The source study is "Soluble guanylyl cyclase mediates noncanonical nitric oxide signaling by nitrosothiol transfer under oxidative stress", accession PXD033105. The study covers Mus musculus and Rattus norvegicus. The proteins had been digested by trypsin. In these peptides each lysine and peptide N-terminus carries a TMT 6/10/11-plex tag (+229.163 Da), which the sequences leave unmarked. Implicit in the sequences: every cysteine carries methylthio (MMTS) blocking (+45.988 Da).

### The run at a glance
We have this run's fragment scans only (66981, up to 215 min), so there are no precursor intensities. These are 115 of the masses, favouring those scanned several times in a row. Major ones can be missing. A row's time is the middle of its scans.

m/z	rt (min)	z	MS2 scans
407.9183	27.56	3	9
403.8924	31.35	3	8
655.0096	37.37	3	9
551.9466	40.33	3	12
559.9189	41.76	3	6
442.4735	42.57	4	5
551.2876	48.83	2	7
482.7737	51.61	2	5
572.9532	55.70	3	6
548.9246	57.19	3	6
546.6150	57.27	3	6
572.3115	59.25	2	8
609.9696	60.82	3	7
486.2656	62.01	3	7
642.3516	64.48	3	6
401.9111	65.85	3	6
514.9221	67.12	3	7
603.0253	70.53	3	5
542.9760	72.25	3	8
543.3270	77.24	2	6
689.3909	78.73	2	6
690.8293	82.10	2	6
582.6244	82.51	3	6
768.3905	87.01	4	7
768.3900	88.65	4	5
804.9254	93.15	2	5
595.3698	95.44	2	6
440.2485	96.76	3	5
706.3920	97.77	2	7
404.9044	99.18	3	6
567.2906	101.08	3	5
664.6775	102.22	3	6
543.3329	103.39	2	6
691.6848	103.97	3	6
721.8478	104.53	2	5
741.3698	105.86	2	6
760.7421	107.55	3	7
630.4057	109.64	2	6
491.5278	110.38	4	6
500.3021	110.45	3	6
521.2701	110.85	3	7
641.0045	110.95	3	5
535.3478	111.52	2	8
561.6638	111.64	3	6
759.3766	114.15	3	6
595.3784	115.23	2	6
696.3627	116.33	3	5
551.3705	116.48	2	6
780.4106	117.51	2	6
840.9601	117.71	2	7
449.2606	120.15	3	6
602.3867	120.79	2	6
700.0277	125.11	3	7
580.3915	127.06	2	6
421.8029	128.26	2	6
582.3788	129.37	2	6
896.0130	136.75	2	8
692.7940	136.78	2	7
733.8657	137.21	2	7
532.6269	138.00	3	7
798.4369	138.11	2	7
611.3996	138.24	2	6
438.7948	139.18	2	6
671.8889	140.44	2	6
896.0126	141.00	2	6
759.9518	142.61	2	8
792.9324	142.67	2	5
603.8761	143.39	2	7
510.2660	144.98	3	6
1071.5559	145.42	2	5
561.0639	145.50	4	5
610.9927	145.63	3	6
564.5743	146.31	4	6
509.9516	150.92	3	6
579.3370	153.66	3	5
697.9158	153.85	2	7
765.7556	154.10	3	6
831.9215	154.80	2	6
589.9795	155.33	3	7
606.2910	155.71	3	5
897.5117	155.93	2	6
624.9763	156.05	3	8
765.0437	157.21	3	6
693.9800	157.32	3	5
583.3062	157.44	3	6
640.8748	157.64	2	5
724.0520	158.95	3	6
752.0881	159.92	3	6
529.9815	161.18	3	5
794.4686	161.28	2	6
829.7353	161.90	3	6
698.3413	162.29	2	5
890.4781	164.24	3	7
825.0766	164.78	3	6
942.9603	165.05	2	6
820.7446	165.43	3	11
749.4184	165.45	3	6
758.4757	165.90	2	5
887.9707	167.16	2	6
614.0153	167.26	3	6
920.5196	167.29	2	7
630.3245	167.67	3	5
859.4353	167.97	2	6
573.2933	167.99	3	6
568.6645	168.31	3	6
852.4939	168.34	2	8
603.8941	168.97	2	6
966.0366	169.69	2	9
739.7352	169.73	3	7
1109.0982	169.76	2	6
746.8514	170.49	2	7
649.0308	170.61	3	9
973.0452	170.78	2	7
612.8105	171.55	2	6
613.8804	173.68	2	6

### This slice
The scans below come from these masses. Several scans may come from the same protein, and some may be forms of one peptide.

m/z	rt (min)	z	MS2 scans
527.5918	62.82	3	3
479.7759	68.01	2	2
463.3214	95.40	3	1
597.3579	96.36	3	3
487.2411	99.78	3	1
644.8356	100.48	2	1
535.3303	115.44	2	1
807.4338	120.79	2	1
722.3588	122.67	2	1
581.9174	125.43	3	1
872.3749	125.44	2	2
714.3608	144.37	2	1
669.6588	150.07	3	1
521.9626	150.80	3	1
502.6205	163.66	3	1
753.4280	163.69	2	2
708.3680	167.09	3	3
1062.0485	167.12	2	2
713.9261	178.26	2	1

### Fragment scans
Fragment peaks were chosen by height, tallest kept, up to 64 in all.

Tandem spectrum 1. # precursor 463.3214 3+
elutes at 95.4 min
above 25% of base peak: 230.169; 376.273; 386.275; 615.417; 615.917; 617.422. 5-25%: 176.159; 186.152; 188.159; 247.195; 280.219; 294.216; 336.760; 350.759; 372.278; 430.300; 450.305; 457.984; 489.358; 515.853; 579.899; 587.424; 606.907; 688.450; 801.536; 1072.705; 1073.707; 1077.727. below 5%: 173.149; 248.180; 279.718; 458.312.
Match: KALGALK - 60%
Source protein: Protein DBF4 homolog A (Dbf4, M0R8P0, Rattus norvegicus), if the peptide is right
Ions assigned: cleaved tag (230.169), b1++ (294.216), y1 (376.273), b3++ (386.275), b5++ (450.305), y2 (489.358), b1 (587.424), y6 (801.536)

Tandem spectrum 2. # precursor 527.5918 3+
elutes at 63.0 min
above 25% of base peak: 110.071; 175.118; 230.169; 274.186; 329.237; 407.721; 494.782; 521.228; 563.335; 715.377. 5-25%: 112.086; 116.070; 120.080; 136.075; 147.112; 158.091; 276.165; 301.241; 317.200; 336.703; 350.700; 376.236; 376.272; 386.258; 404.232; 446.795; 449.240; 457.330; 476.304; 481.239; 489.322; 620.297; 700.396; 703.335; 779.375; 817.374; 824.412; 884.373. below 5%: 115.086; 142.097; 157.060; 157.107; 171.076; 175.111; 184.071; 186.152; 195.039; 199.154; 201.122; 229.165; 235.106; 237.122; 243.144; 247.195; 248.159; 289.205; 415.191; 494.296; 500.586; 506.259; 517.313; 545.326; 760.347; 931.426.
Match: VFSHNM(+15.99)VGSSDR - 99%
Source protein: Myosin-binding protein C, cardiac-type (Mybpc3, P56741, Rattus norvegicus)
Ions assigned: imm. H (110.071), imm. R-NH3 (112.086), imm. F (120.080), y1-H2O (157.107), y1-NH3 (158.091), y1 (175.118), cleaved tag (230.169), a1 (301.241), b1 (329.237), b4++ (350.700), b5++ (407.721), b2 (476.304), b6++ (481.239), p-CH4SO+++ (506.259), y5 (521.228), b3-H2O (545.326), b3 (563.335), y6 (620.297), b4 (700.396), y7-CH4SO (703.335), y8-CH4SO (817.374)

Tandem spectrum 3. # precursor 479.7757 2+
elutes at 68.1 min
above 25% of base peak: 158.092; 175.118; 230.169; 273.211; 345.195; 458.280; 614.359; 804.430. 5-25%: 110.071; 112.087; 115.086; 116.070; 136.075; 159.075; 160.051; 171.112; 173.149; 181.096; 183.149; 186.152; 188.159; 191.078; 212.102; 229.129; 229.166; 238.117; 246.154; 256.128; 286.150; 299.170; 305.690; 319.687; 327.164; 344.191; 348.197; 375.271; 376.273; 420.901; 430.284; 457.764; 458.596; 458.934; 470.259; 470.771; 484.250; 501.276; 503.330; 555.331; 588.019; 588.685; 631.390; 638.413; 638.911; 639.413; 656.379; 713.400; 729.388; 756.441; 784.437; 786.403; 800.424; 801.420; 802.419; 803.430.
Match: DLPTGAR - 99%
Source protein: Myosin-binding protein C, cardiac-type (Mybpc3, P56741, Rattus norvegicus) (or a close relative)
Ions assigned: imm. R-NH3 (112.087), y1-NH3 (158.092), int(TG) (159.075), y1 (175.118), y2-NH3 (229.129), cleaved tag (230.169), int(PTG-H2O) (238.117), y2 (246.154), int(PTG) (256.128), y3-NH3 (286.150), y6-NH3++ (299.170), int(PTGA) (327.164), b1 (345.195), a2 (430.284), b2 (458.280), p-H2O++ (470.771), y5-NH3 (484.250), y5 (501.276), b3 (555.331), y6 (614.359), b4 (656.379), b5 (713.400), a6 (756.441), b6 (784.437)

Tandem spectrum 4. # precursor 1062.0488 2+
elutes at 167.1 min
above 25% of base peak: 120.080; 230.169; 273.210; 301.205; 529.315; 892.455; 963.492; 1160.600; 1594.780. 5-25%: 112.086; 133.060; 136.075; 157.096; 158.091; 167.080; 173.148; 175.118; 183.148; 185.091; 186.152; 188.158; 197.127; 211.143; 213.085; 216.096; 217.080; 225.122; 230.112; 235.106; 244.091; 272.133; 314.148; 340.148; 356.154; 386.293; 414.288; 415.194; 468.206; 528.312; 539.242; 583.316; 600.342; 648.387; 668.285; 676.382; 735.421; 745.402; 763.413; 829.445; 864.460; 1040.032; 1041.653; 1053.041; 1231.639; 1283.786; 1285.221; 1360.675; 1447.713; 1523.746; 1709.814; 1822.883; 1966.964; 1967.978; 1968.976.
Match: ALDFSEAPSFTQPLTNR - 99%
Source protein: Myosin-binding protein C, cardiac-type (Mybpc3, P56741, Rattus norvegicus)
Ions assigned: imm. R-NH3 (112.086), imm. F (120.080), int(PS-CO) (157.096), y1-NH3 (158.091), int(PS-H2O) (167.080), y1 (175.118), int(PL-CO) (183.148), int(PS) (185.091), int(PL) (211.143), int(TN) (216.096), int(SE) (217.080), int(TQ) (230.112), cleaved tag (230.169), int(FS) (235.106), y2-NH3 (272.133), a1 (273.210), b1 (301.205), a2 (386.293), b2 (414.288), b3 (529.315), y5-NH3 (583.316), y5 (600.342), a4 (648.387), b4 (676.382), a5 (735.421), b5-H2O (745.402), b5 (763.413), y7 (829.445), a6 (864.460), b6 (892.455), b7 (963.492), p-H2O++ (1053.041), y10 (1160.600), y11 (1231.639), y12 (1360.675), y13 (1447.713), b12 (1523.746), y14 (1594.780), y15 (1709.814), y16 (1822.883)

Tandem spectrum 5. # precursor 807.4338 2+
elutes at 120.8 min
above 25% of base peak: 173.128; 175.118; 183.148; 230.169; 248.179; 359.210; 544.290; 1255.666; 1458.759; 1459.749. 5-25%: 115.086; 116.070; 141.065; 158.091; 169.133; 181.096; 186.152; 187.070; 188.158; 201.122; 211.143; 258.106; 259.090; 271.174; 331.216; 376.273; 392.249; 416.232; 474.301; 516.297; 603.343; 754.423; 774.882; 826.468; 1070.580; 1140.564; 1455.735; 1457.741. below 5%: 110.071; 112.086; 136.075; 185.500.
Match: EGQPLAGEEVSIR - 99%
Source protein: Myosin-binding protein C, cardiac-type (Mybpc3, P56741, Rattus norvegicus)
Ions assigned: imm. R-NH3 (112.086), y1-NH3 (158.091), int(SI-CO) (173.128), y1 (175.118), int(PL-CO) (183.148), int(GE) (187.070), int(SI) (201.122), int(PL) (211.143), cleaved tag (230.169), int(AGE) (258.106), int(EE) (259.090), y2-NH3 (271.174), a1 (331.216), b1 (359.210), b2 (416.232), y4 (474.301), a3 (516.297), b3 (544.290), y5 (603.343), b5 (754.423), y10 (1070.580), b9 (1140.564), y12 (1255.666)

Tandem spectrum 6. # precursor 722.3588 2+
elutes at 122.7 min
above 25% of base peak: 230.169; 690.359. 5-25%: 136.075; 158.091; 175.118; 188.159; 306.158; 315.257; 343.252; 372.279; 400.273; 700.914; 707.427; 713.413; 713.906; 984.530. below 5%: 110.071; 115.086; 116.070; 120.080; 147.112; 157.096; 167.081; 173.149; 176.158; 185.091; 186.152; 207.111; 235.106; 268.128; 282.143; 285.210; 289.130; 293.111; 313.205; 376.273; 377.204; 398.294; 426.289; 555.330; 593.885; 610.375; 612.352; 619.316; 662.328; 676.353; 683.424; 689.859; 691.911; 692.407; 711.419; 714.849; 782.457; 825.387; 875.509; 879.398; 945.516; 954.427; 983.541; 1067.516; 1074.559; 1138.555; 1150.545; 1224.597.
Match: M(+15.99)IEGVAYEMR - 90%
Source protein: Myosin-binding protein C, cardiac-type (Mybpc3, P56741, Rattus norvegicus)
Ions assigned: imm. Y (136.075), y1-NH3 (158.091), y1 (175.118), cleaved tag (230.169), y2-NH3 (289.130), y2 (306.158), b1 (377.204), b2-CH4SO (426.289), b3-CH4SO (555.330), b4-CH4SO (612.352), b4 (676.353), p-CH4SO++ (690.359), b5-CH4SO (711.419), b6-CH4SO (782.457), y7 (825.387), b7-CH4SO (945.516), y8 (954.427), y9 (1067.516), b8-CH4SO (1074.559), b8 (1138.555)

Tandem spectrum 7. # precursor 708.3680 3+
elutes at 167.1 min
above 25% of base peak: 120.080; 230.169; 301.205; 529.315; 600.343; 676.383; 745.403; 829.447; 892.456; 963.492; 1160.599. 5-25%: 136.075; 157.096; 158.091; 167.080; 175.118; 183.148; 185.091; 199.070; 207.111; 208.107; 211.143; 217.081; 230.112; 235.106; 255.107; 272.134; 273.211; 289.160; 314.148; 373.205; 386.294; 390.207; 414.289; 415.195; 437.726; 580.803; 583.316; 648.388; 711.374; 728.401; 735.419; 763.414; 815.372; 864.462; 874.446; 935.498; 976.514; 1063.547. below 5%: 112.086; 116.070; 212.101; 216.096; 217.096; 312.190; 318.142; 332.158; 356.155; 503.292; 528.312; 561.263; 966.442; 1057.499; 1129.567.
The same neutral mass as scan 4, in a different charge state and at about the same time. Recurring here: scan 4's b4, b5, b6, b7, y1, y5, y7 and y10.
Match: ALDFSEAPSFTQPLTNR - 99%
Source protein: Myosin-binding protein C, cardiac-type (Mybpc3, P56741, Rattus norvegicus)
Ions assigned: imm. R-NH3 (112.086), imm. F (120.080), int(PS-CO) (157.096), y1-NH3 (158.091), int(PS-H2O) (167.080), y1 (175.118), int(PL-CO) (183.148), int(PS) (185.091), int(SE-H2O) (199.070), int(FS-CO) (207.111), int(PL) (211.143), int(TQ-H2O) (212.101), int(TN) (216.096), int(SE) (217.081), int(FS-H2O) (217.096), int(TQ) (230.112), cleaved tag (230.169), int(FS) (235.106), y2-NH3 (272.134), a1 (273.211), y2 (289.160), b1 (301.205), int(PLT) (312.190), int(PSF-H2O) (314.148), int(PSF) (332.158), a2 (386.294), y3 (390.207), b2 (414.289), y4 (503.292), b3 (529.315), int(PSFTQ) (561.263), y10++ (580.803), y5-NH3 (583.316), y5 (600.343), a4 (648.388), b4 (676.383), y6-NH3 (711.374), y6 (728.401), a5 (735.419), b5-H2O (745.403), b5 (763.414), y7 (829.447), a6 (864.462), b6-H2O (874.446), b6 (892.456), a7 (935.498), b7 (963.492), y8 (976.514), y9 (1063.547), b9-H2O (1129.567), y10 (1160.599)

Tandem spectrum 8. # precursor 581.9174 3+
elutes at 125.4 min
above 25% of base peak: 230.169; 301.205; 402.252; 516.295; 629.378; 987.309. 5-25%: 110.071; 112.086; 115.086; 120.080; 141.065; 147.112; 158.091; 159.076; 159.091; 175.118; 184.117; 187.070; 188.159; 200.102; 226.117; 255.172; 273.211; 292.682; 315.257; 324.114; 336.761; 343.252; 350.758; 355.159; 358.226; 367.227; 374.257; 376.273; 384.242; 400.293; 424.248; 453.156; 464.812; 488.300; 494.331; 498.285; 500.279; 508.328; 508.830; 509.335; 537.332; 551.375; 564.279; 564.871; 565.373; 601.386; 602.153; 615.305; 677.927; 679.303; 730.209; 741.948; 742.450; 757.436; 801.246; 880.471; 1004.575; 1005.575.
Match: ATNLQGEAQCECR - 99%
Source protein: Myosin-binding protein C, cardiac-type (Mybpc3, P56741, Rattus norvegicus)
Ions assigned: imm. R-NH3 (112.086), y1-NH3 (158.091), int(GE-CO) (159.076), y1 (175.118), int(GE) (187.070), int(AQ) (200.102), cleaved tag (230.169), a1 (273.211), b1 (301.205), y2 (324.114), a2 (374.257), b2-H2O (384.242), b2 (402.252), y3 (453.156), a3 (488.300), b3-H2O (498.285), b3 (516.295), a4 (601.386), y4 (602.153), b4 (629.378), y5 (730.209), b5 (757.436), y6 (801.246), y8 (987.309)
Further peaks fit a co-eluting peptide: HGIVEDWDLM(+15.99)ER/3 at m/z 582.29, with b2 (424.248), b3 (537.332), y4 (564.279), y5 (679.303), b6 (880.471)

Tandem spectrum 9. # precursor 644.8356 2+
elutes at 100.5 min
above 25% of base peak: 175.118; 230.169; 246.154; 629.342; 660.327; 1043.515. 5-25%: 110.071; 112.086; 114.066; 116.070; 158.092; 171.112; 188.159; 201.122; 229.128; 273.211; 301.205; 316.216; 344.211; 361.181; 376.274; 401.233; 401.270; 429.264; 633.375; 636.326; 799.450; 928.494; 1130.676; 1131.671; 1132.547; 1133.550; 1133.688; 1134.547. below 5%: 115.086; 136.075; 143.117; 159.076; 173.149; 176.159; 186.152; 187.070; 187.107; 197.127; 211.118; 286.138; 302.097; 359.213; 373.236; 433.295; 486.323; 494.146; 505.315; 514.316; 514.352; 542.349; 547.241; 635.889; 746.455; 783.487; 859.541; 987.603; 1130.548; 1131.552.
Match: NGLDLGEDAR - 99%
Source protein: Myosin-binding protein C, cardiac-type (Mybpc3, P56741, Rattus norvegicus)
Ions assigned: imm. R-NH3 (112.086), int(GL-CO) (143.117), y1-NH3 (158.092), int(GE-CO) (159.076), int(GL) (171.112), y1 (175.118), int(GE) (187.070), y2-NH3 (229.128), cleaved tag (230.169), y2 (246.154), int(GLD) (286.138), int(GED) (302.097), a1 (316.216), b1 (344.211), y3 (361.181), a2 (373.236), b2 (401.233), a3 (486.323), b3 (514.316), y5 (547.241), b4 (629.342), p-NH3++ (636.326), y6 (660.327), b6 (799.450), b7 (928.494), b8 (1043.515)
Further peaks fit a co-eluting peptide: AQIIQEK/2 at m/z 644.40, with y1 (376.274), b2 (429.264), y2 (505.315), b3 (542.349), y3 (633.375), y4 (746.455), b5 (783.487), y5 (859.541), y6 (987.603)

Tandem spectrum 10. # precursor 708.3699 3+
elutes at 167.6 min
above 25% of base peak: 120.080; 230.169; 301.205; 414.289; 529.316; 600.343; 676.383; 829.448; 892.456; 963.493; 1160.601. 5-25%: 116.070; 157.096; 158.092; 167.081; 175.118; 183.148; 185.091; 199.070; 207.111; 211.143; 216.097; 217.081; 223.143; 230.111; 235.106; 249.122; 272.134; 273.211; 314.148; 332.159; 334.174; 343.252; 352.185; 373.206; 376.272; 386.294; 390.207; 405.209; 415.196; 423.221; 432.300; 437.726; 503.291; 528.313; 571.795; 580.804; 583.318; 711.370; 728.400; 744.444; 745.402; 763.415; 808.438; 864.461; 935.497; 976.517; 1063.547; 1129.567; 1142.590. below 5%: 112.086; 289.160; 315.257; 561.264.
The same neutral mass as scan 4, at another charge and at about the same time. Shared peaks include that scan's b4, b5, b6, b7, y1, y5, y7 and y10.
Match: ALDFSEAPSFTQPLTNR - 99%
Source protein: Myosin-binding protein C, cardiac-type (Mybpc3, P56741, Rattus norvegicus)
Ions assigned: imm. R-NH3 (112.086), imm. F (120.080), int(PS-CO) (157.096), y1-NH3 (158.092), int(PS-H2O) (167.081), y1 (175.118), int(PL-CO) (183.148), int(PS) (185.091), int(SE-H2O) (199.070), int(FS-CO) (207.111), int(PL) (211.143), int(TN) (216.097), int(SE) (217.081), int(TQ) (230.111), cleaved tag (230.169), int(FS) (235.106), int(FT) (249.122), y2-NH3 (272.134), a1 (273.211), y2 (289.160), b1 (301.205), int(PSF-H2O) (314.148), int(PSF) (332.159), a2 (386.294), y3 (390.207), b2 (414.289), y4 (503.291), b3 (529.316), int(PSFTQ) (561.264), y10-H2O++ (571.795), y10++ (580.804), y5-NH3 (583.318), y5 (600.343), b4 (676.383), y6-NH3 (711.370), y6 (728.400), b5-H2O (745.402), b5 (763.415), y7 (829.448), a6 (864.461), b6 (892.456), a7 (935.497), b7 (963.493), y8 (976.517), y9 (1063.547), b9-H2O (1129.567), y10-H2O (1142.590), y10 (1160.601)

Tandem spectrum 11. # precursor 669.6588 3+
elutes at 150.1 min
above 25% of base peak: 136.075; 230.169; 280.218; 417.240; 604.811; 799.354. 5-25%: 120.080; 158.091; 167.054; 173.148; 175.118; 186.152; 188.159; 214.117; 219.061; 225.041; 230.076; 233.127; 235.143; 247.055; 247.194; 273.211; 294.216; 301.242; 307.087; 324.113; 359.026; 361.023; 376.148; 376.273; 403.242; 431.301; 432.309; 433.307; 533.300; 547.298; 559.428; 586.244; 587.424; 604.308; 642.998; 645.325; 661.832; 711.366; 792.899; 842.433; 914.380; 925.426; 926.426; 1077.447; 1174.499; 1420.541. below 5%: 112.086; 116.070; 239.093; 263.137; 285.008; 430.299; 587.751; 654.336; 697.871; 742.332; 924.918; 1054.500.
Match: KPCPYDGGVYVCR - 99%
Source protein: Myosin-binding protein C, cardiac-type (Mybpc3, P56741, Rattus norvegicus)
Ions assigned: imm. R-NH3 (112.086), imm. Y (136.075), y1-NH3 (158.091), y1 (175.118), int(GGV) (214.117), int(PC-CO) (219.061), int(DGG) (230.076), cleaved tag (230.169), int(VY-CO) (235.143), int(PC) (247.055), int(VY) (263.137), b1++ (294.216), y2-NH3 (307.087), y2 (324.113), int(PYD) (376.148), b3++ (417.240), b5++ (547.298), a1 (559.428), y4 (586.244), b1 (587.424), y10++ (587.751), b6++ (604.811), b8++ (661.832), b9++ (711.366), y6 (742.332), b10++ (792.899), y7 (799.354), b11++ (842.433), y8 (914.380), y9 (1077.447), y10 (1174.499), y12 (1420.541)

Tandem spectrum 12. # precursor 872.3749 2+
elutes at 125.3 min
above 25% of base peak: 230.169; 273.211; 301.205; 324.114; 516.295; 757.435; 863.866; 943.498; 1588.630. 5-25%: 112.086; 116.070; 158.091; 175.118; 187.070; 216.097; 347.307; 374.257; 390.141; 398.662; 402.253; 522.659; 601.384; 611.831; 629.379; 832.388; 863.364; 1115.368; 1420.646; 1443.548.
The same neutral mass as scan 8, in a different charge state and at about the same time. Recurring here: scan 8's b1, b2, b3, b4, b5, y1 and y2.
Match: ATNLQGEAQCECR - 99%
Source protein: Myosin-binding protein C, cardiac-type (Mybpc3, P56741, Rattus norvegicus)
Ions assigned: imm. R-NH3 (112.086), y1-NH3 (158.091), y1 (175.118), int(GE) (187.070), int(TN) (216.097), cleaved tag (230.169), a1 (273.211), b1 (301.205), y2 (324.114), a2 (374.257), b2 (402.253), b3 (516.295), a4 (601.384), b4 (629.379), b5 (757.435), p-H2O++ (863.364), p-NH3++ (863.866), b7 (943.498), y9 (1115.368), b11 (1420.646), y12 (1443.548)

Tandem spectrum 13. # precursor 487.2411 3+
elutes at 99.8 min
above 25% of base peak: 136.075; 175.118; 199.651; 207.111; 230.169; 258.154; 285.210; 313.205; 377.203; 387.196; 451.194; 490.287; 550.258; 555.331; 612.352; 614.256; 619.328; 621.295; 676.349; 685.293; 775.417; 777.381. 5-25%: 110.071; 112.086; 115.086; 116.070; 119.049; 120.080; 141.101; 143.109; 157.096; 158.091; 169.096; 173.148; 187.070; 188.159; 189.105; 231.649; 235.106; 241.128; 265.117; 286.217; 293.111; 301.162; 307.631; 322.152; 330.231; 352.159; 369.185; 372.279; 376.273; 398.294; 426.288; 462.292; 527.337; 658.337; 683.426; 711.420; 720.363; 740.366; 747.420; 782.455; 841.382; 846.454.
Relative to scan 6, this peptide measures about 16.00 Da heavier. The peaks in common include that scan's b1, b4 and y1. Shifted by that mass: that scan's y2 to 322.152, y7 to 841.382.
Match: M(+15.99)IEGVAYEM(+15.99)R - 99%
Source protein: Myosin-binding protein C, cardiac-type (Mybpc3, P56741, Rattus norvegicus)
Ions assigned: imm. R-NH3 (112.086), imm. Y (136.075), y1-NH3 (158.091), y1 (175.118), cleaved tag (230.169), y2-CH4SO (258.154), y4++ (307.631), y2 (322.152), b1 (377.203), y3-CH4SO (387.196), b2-CH4SO (426.288), y3 (451.194), a2 (462.292), b2 (490.287), y4-CH4SO (550.258), b3-CH4SO (555.331), b4-CH4SO (612.352), y4 (614.256), b3 (619.328), y5-CH4SO (621.295), b4-H2O (658.337), b4 (676.349), y5 (685.293), b5-CH4SO (711.420), y6-CH4SO (720.363), a5 (747.420), b5 (775.417), y7-CH4SO (777.381), b6-CH4SO (782.455), y7 (841.382), b6 (846.454)

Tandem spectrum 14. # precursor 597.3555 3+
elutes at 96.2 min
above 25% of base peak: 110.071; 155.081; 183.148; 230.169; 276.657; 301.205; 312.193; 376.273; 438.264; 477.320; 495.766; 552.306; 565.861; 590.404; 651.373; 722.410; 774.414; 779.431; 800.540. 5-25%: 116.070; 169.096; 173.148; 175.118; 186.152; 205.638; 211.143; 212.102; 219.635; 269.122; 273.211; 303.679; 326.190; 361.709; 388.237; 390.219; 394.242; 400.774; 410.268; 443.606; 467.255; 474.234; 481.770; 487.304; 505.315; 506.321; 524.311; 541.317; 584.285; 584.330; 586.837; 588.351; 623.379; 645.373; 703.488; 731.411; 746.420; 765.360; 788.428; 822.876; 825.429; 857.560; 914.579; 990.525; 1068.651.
Match: AHNVAGPGGPIITK - 90%
Source protein: Myosin-binding protein C, cardiac-type (Mybpc3, P56741, Rattus norvegicus)
Ions assigned: imm. H (110.071), int(GP) (155.081), int(PI-CO) (183.148), int(PI) (211.143), int(GPG) (212.102), b2++ (219.635), cleaved tag (230.169), int(GPGG) (269.122), a1 (273.211), b3++ (276.657), b1 (301.205), b4++ (326.190), b5++ (361.709), y1 (376.273), b6++ (390.219), y5++ (400.774), a2 (410.268), b2 (438.264), b8++ (467.255), y2 (477.320), b9++ (495.766), y8++ (506.321), a3 (524.311), b3 (552.306), y3 (590.404), a4 (623.379), b4 (651.373), y4 (703.488), b5 (722.410), b6 (779.431), y5 (800.540), y6 (857.560), y7 (914.579), b9 (990.525), y9 (1068.651)

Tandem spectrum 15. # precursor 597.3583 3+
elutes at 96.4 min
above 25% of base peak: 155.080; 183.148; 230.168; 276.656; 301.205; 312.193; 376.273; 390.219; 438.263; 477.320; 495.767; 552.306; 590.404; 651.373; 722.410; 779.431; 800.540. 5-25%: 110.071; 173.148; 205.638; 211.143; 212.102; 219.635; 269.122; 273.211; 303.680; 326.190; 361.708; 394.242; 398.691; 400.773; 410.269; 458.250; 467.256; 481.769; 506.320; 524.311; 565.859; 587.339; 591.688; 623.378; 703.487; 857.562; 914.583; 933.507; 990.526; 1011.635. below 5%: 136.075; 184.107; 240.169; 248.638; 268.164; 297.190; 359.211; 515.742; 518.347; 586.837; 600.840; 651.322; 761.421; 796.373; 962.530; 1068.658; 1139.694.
Same precursor as scan 14 and at about the same time. Recurring here: scan 14's y3, y4, y5, y5++, y6, y7, y8++ and y9.
Match: AHNVAGPGGPIITK - 99%
Source protein: Myosin-binding protein C, cardiac-type (Mybpc3, P56741, Rattus norvegicus)
Ions assigned: imm. H (110.071), int(GP) (155.080), int(PI-CO) (183.148), int(PI) (211.143), int(GPG) (212.102), b2++ (219.635), cleaved tag (230.168), int(GPI) (268.164), int(GPGG) (269.122), a1 (273.211), b3++ (276.656), b1 (301.205), b4++ (326.190), b5++ (361.708), y1 (376.273), b6++ (390.219), y5++ (400.773), a2 (410.269), b2 (438.263), b8-H2O++ (458.250), b8++ (467.256), y2 (477.320), b9++ (495.767), y8++ (506.320), a3 (524.311), b3 (552.306), y3 (590.404), p-NH3+++ (591.688), b11++ (600.840), a4 (623.378), b4 (651.373), y4 (703.487), b5 (722.410), b6-H2O (761.421), b6 (779.431), y5 (800.540), y6 (857.562), y7 (914.583), b8 (933.507), a9 (962.530), b9 (990.526), y8 (1011.635), y9 (1068.658), y10 (1139.694)

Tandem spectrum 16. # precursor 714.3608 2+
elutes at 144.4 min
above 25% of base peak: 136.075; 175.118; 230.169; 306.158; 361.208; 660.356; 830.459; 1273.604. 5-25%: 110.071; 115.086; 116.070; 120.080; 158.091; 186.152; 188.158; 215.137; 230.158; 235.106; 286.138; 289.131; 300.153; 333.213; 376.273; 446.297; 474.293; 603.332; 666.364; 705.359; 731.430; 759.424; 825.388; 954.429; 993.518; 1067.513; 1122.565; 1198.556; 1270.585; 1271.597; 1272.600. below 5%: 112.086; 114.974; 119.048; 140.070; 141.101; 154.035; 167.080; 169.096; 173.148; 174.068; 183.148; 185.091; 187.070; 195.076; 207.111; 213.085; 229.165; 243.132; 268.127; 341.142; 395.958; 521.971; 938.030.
Compared with scan 6, this peptide measures about 16.00 Da lighter. The peaks in common include scan 6's y1, y2, y7, y8 and y9. Moved by the same mass: that scan's b1 to 361.208, b4 to 660.356, b8 to 1122.565.
Match: MIEGVAYEMR - 99%
Source protein: Myosin-binding protein C, cardiac-type (Mybpc3, P56741, Rattus norvegicus)
Ions assigned: imm. R-NH3 (112.086), imm. Y (136.075), y1-NH3 (158.091), y1 (175.118), int(EG) (187.070), int(AY-CO) (207.111), int(IE-CO) (215.137), cleaved tag (230.169), int(AY) (235.106), int(IE) (243.132), int(EGV-H2O) (268.127), int(EGV) (286.138), y2-NH3 (289.131), int(IEG) (300.153), y2 (306.158), a1 (333.213), b1 (361.208), a2 (446.297), b2 (474.293), b3 (603.332), b4 (660.356), p-H2O++ (705.359), a5 (731.430), b5 (759.424), y7 (825.388), b6 (830.459), y8 (954.429), b7 (993.518), y9 (1067.513), b8 (1122.565)

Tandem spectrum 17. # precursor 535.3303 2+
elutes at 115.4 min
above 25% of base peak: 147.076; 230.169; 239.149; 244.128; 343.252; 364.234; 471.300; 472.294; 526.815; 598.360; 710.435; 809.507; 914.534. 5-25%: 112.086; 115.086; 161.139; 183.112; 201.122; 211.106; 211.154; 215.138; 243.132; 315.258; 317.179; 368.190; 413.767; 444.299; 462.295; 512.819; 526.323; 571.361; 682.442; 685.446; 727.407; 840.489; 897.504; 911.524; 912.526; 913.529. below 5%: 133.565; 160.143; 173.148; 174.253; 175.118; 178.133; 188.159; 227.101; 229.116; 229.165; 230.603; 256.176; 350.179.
Match: LEVRVPQ - 95%
Source protein: Myosin-binding protein C, cardiac-type (Mybpc3, P56741, Rattus norvegicus) (or a close relative)
Ions assigned: imm. R-NH3 (112.086), y1 (147.076), int(EV-CO) (201.122), int(EV-H2O) (211.106), y2-NH3 (227.101), int(EV) (229.116), cleaved tag (230.169), y2 (244.128), int(VR) (256.176), a1 (315.258), b1 (343.252), b4++ (364.234), b5++ (413.767), a2 (444.299), b6++ (462.295), b2 (472.294), p-H2O++ (526.323), p-NH3++ (526.815), b3 (571.361), y5 (598.360), b4-NH3 (710.435), y6 (727.407), b5-NH3 (809.507)

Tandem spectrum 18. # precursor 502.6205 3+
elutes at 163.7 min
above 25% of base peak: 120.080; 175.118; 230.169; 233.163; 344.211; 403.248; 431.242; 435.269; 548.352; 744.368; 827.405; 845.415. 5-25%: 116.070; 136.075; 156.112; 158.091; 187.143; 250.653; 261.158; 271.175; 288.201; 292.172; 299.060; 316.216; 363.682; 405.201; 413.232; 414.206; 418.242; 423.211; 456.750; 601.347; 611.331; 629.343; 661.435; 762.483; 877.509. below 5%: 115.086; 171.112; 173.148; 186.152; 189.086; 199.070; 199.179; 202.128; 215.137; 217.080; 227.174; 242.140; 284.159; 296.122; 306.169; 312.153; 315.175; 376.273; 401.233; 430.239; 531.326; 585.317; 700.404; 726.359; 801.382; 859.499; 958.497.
Match: NSPTDTILFIR - 99%
Source protein: Myosin-binding protein C, cardiac-type (Mybpc3, P56741, Rattus norvegicus)
Ions assigned: imm. F (120.080), y1-NH3 (158.091), y1 (175.118), int(TI-CO) (187.143), int(TD-CO) (189.086), int(TD-H2O) (199.070), int(IL-CO) (199.179), int(TI) (215.137), int(TD) (217.080), int(IL) (227.174), cleaved tag (230.169), int(LF-CO) (233.163), int(LF) (261.158), y2-NH3 (271.175), y2 (288.201), a1 (316.216), b1 (344.211), a2 (403.248), b2-H2O (413.232), y3-NH3 (418.242), b2 (431.242), y3 (435.269), y4-NH3 (531.326), y4 (548.352), a4 (601.347), b4-H2O (611.331), b4 (629.343), y5 (661.435), b5-H2O (726.359), b5 (744.368), y6 (762.483), b6-H2O (827.405), b6 (845.415), y7-H2O (859.499), y7 (877.509), b7 (958.497)

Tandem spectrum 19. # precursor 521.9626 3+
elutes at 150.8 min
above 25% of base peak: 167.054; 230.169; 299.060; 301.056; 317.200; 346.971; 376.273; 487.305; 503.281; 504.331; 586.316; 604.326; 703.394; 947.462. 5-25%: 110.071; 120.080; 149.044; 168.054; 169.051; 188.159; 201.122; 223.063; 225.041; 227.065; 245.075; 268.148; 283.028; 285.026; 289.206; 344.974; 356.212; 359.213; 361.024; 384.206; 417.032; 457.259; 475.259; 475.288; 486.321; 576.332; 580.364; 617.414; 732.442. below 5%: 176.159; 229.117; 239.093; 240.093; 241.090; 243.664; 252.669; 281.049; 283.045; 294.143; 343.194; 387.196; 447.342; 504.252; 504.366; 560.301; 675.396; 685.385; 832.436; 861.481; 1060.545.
Match: SWTVEDLQK - 99%
Source protein: Serine/threonine-protein kinase 4 (Stk4, Q9JI11, Mus musculus)
Ions assigned: int(TV) (201.122), int(ED-H2O) (227.065), int(VE) (229.117), cleaved tag (230.169), int(ED) (245.075), y2++ (252.669), a1 (289.206), b1 (317.200), y1 (376.273), a2 (475.288), y2-H2O (486.321), y2-NH3 (487.305), b2 (503.281), y2 (504.331), a3 (576.332), b3-H2O (586.316), b3 (604.326), y3 (617.414), a4 (675.396), b4-H2O (685.385), b4 (703.394), y4 (732.442), b5 (832.436), y5 (861.481), b6 (947.462), b7 (1060.545)

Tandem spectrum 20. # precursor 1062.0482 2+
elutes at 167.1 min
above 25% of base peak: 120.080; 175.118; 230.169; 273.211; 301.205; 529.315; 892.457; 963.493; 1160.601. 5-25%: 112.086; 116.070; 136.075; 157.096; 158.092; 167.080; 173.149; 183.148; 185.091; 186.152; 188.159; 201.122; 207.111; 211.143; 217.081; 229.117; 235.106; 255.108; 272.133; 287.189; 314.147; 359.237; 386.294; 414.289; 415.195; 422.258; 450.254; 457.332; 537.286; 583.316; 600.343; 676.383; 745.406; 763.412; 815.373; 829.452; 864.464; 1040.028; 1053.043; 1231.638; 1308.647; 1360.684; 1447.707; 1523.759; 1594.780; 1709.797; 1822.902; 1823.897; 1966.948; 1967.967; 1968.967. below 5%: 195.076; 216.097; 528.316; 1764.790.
The same neutral mass as scan 7, at another charge and at about the same time. The peaks in common include scan 7's b4, b5, b6, b7, y1, y5, y7 and y10.
Match: ALDFSEAPSFTQPLTNR - 99%
Source protein: Myosin-binding protein C, cardiac-type (Mybpc3, P56741, Rattus norvegicus)
Ions assigned: imm. R-NH3 (112.086), imm. F (120.080), int(PS-CO) (157.096), y1-NH3 (158.092), int(PS-H2O) (167.080), y1 (175.118), int(PL-CO) (183.148), int(PS) (185.091), int(LD-CO) (201.122), int(FS-CO) (207.111), int(PL) (211.143), int(TN) (216.097), int(SE) (217.081), int(LD) (229.117), cleaved tag (230.169), int(FS) (235.106), y2-NH3 (272.133), a1 (273.211), b1 (301.205), a2 (386.294), b2 (414.289), b3 (529.315), y5-NH3 (583.316), y5 (600.343), b4 (676.383), b5-H2O (745.406), b5 (763.412), y7 (829.452), a6 (864.464), b6 (892.457), b7 (963.493), p-H2O++ (1053.043), y10 (1160.601), y11 (1231.638), y12 (1360.684), y13 (1447.707), b12 (1523.759), y14 (1594.780), y15 (1709.797), y16 (1822.902), y16 isotope (1823.897)

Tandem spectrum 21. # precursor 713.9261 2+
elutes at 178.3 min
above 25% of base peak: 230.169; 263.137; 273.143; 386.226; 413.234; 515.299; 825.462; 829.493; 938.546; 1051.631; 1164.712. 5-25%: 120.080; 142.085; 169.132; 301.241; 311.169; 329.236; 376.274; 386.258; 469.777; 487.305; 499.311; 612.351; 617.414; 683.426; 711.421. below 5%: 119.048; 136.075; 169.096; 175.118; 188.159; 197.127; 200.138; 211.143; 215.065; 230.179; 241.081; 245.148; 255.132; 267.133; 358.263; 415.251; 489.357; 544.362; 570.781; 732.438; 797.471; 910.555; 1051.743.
Match: VGEPVNLLIPF - 99%
Source protein: Myosin-binding protein C, cardiac-type (Mybpc3, P56741, Rattus norvegicus)
Ions assigned: imm. F (120.080), int(PV-CO) (169.132), int(PV) (197.127), int(IP) (211.143), cleaved tag (230.169), y2 (263.137), a1 (301.241), int(PVN) (311.169), b1 (329.236), a2 (358.263), b2 (386.258), a3 (487.305), b3 (515.299), b4 (612.351), a5 (683.426), b5 (711.421), a6 (797.471), b6 (825.462), a7 (910.555), b7 (938.546), b8 (1051.631), b9 (1164.712)

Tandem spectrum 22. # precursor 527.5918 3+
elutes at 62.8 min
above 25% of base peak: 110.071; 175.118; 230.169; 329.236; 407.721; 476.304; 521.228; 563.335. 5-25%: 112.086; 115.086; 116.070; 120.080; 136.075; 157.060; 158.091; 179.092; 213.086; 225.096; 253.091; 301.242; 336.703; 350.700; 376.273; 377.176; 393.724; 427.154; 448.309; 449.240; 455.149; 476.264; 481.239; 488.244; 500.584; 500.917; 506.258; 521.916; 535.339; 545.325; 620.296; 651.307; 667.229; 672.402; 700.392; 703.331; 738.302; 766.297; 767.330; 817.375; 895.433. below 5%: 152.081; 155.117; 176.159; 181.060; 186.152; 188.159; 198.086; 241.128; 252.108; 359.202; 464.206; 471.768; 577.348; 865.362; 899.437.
The same precursor as scan 2 and at about the same time. The peaks in common include that scan's b3, b4, b4++, b5++, b6++, y1, y5 and y6.
Match: VFSHNM(+15.99)VGSSDR - 99%
Source protein: Myosin-binding protein C, cardiac-type (Mybpc3, P56741, Rattus norvegicus)
Ions assigned: imm. H (110.071), imm. R-NH3 (112.086), imm. F (120.080), y1-NH3 (158.091), y1 (175.118), int(SH) (225.096), cleaved tag (230.169), int(HN) (252.108), a1 (301.242), b1 (329.236), b4++ (350.700), y3 (377.176), b5++ (407.721), a2 (448.309), y4 (464.206), b2 (476.304), b6++ (481.239), p-CH4SO+++ (506.258), y5 (521.228), p-NH3+++ (521.916), a3 (535.339), b3-H2O (545.325), b3 (563.335), y6 (620.296), a4 (672.402), b4 (700.392), y7-CH4SO (703.331), y7 (767.330), y8-CH4SO (817.375)

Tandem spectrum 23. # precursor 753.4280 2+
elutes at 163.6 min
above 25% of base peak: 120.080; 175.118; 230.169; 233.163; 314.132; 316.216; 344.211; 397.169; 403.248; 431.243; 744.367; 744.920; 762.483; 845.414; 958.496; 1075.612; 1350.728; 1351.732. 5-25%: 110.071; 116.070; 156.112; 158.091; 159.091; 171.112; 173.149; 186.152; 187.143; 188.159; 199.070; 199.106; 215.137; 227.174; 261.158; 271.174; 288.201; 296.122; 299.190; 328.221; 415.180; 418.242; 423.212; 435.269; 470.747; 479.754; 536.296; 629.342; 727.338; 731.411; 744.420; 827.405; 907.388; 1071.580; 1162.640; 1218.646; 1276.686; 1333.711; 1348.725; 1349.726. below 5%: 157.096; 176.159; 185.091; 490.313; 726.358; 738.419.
Same neutral mass as scan 18, in a different charge state and at about the same time. Shared peaks include that scan's b4, b5, b6, b7, y1, y2, y3 and y6.
Match: NSPTDTILFIR - 99%
Source protein: Myosin-binding protein C, cardiac-type (Mybpc3, P56741, Rattus norvegicus)
Ions assigned: imm. F (120.080), int(SP-CO) (157.096), y1-NH3 (158.091), int(PT-CO) (171.112), y1 (175.118), int(SP) (185.091), int(TI-CO) (187.143), int(PT) (199.106), int(TI) (215.137), int(IL) (227.174), cleaved tag (230.169), int(LF-CO) (233.163), int(LF) (261.158), y2-NH3 (271.174), y2 (288.201), int(PTD-H2O) (296.122), int(PTD) (314.132), a1 (316.216), int(TIL) (328.221), b1 (344.211), a2 (403.248), int(PTDT) (415.180), y3-NH3 (418.242), b2 (431.243), y3 (435.269), b4 (629.342), b5-H2O (726.358), b5-NH3 (727.338), b5 (744.367), p-H2O++ (744.420), y6 (762.483), b6-H2O (827.405), b6 (845.414), b7 (958.496), b8 (1071.580), y9 (1075.612), y10 (1162.640), b9 (1218.646)

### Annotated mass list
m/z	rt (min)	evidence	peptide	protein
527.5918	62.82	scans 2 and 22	VFSHNM(+15.99)VGSSDR	Mybpc3
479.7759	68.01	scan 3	DLPTGAR	Mybpc3 (or a close relative)
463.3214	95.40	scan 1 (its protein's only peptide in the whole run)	KALGALK (uncertain)	Dbf4, if the peptide is right (rests on one peptide)
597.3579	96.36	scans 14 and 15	AHNVAGPGGPIITK	Mybpc3
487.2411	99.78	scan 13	M(+15.99)IEGVAYEM(+15.99)R	Mybpc3
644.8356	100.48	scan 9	NGLDLGEDAR	Mybpc3
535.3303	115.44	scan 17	LEVRVPQ	Mybpc3 (or a close relative)
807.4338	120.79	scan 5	EGQPLAGEEVSIR	Mybpc3
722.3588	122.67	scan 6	M(+15.99)IEGVAYEMR	Mybpc3
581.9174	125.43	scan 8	ATNLQGEAQCECR	Mybpc3
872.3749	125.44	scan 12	ATNLQGEAQCECR	Mybpc3
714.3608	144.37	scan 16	MIEGVAYEMR	Mybpc3
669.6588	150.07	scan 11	KPCPYDGGVYVCR	Mybpc3
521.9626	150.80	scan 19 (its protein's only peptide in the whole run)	SWTVEDLQK	Stk4 (rests on one peptide)
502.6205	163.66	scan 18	NSPTDTILFIR	Mybpc3
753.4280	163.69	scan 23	NSPTDTILFIR	Mybpc3
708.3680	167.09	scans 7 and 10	ALDFSEAPSFTQPLTNR	Mybpc3
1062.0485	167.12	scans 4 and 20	ALDFSEAPSFTQPLTNR	Mybpc3
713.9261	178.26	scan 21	VGEPVNLLIPF	Mybpc3

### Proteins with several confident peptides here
- Scans 2, 3, 4, 5, 6, 7, 8, 9, 10, 11, 12, 13, 14, 15, 16, 17, 18, 20, 21, 22 and 23: 12 peptides of Myosin-binding protein C, cardiac-type (Mybpc3, P56741, Rattus norvegicus). These scans cover residues 836-845, 933-939, 946-959, 987-997, 1010-1033, 1139-1150, 1174-1190, 1217-1226 and 1242-1274 of its 1274 residues. 2 of the peptides could also come from a close relative.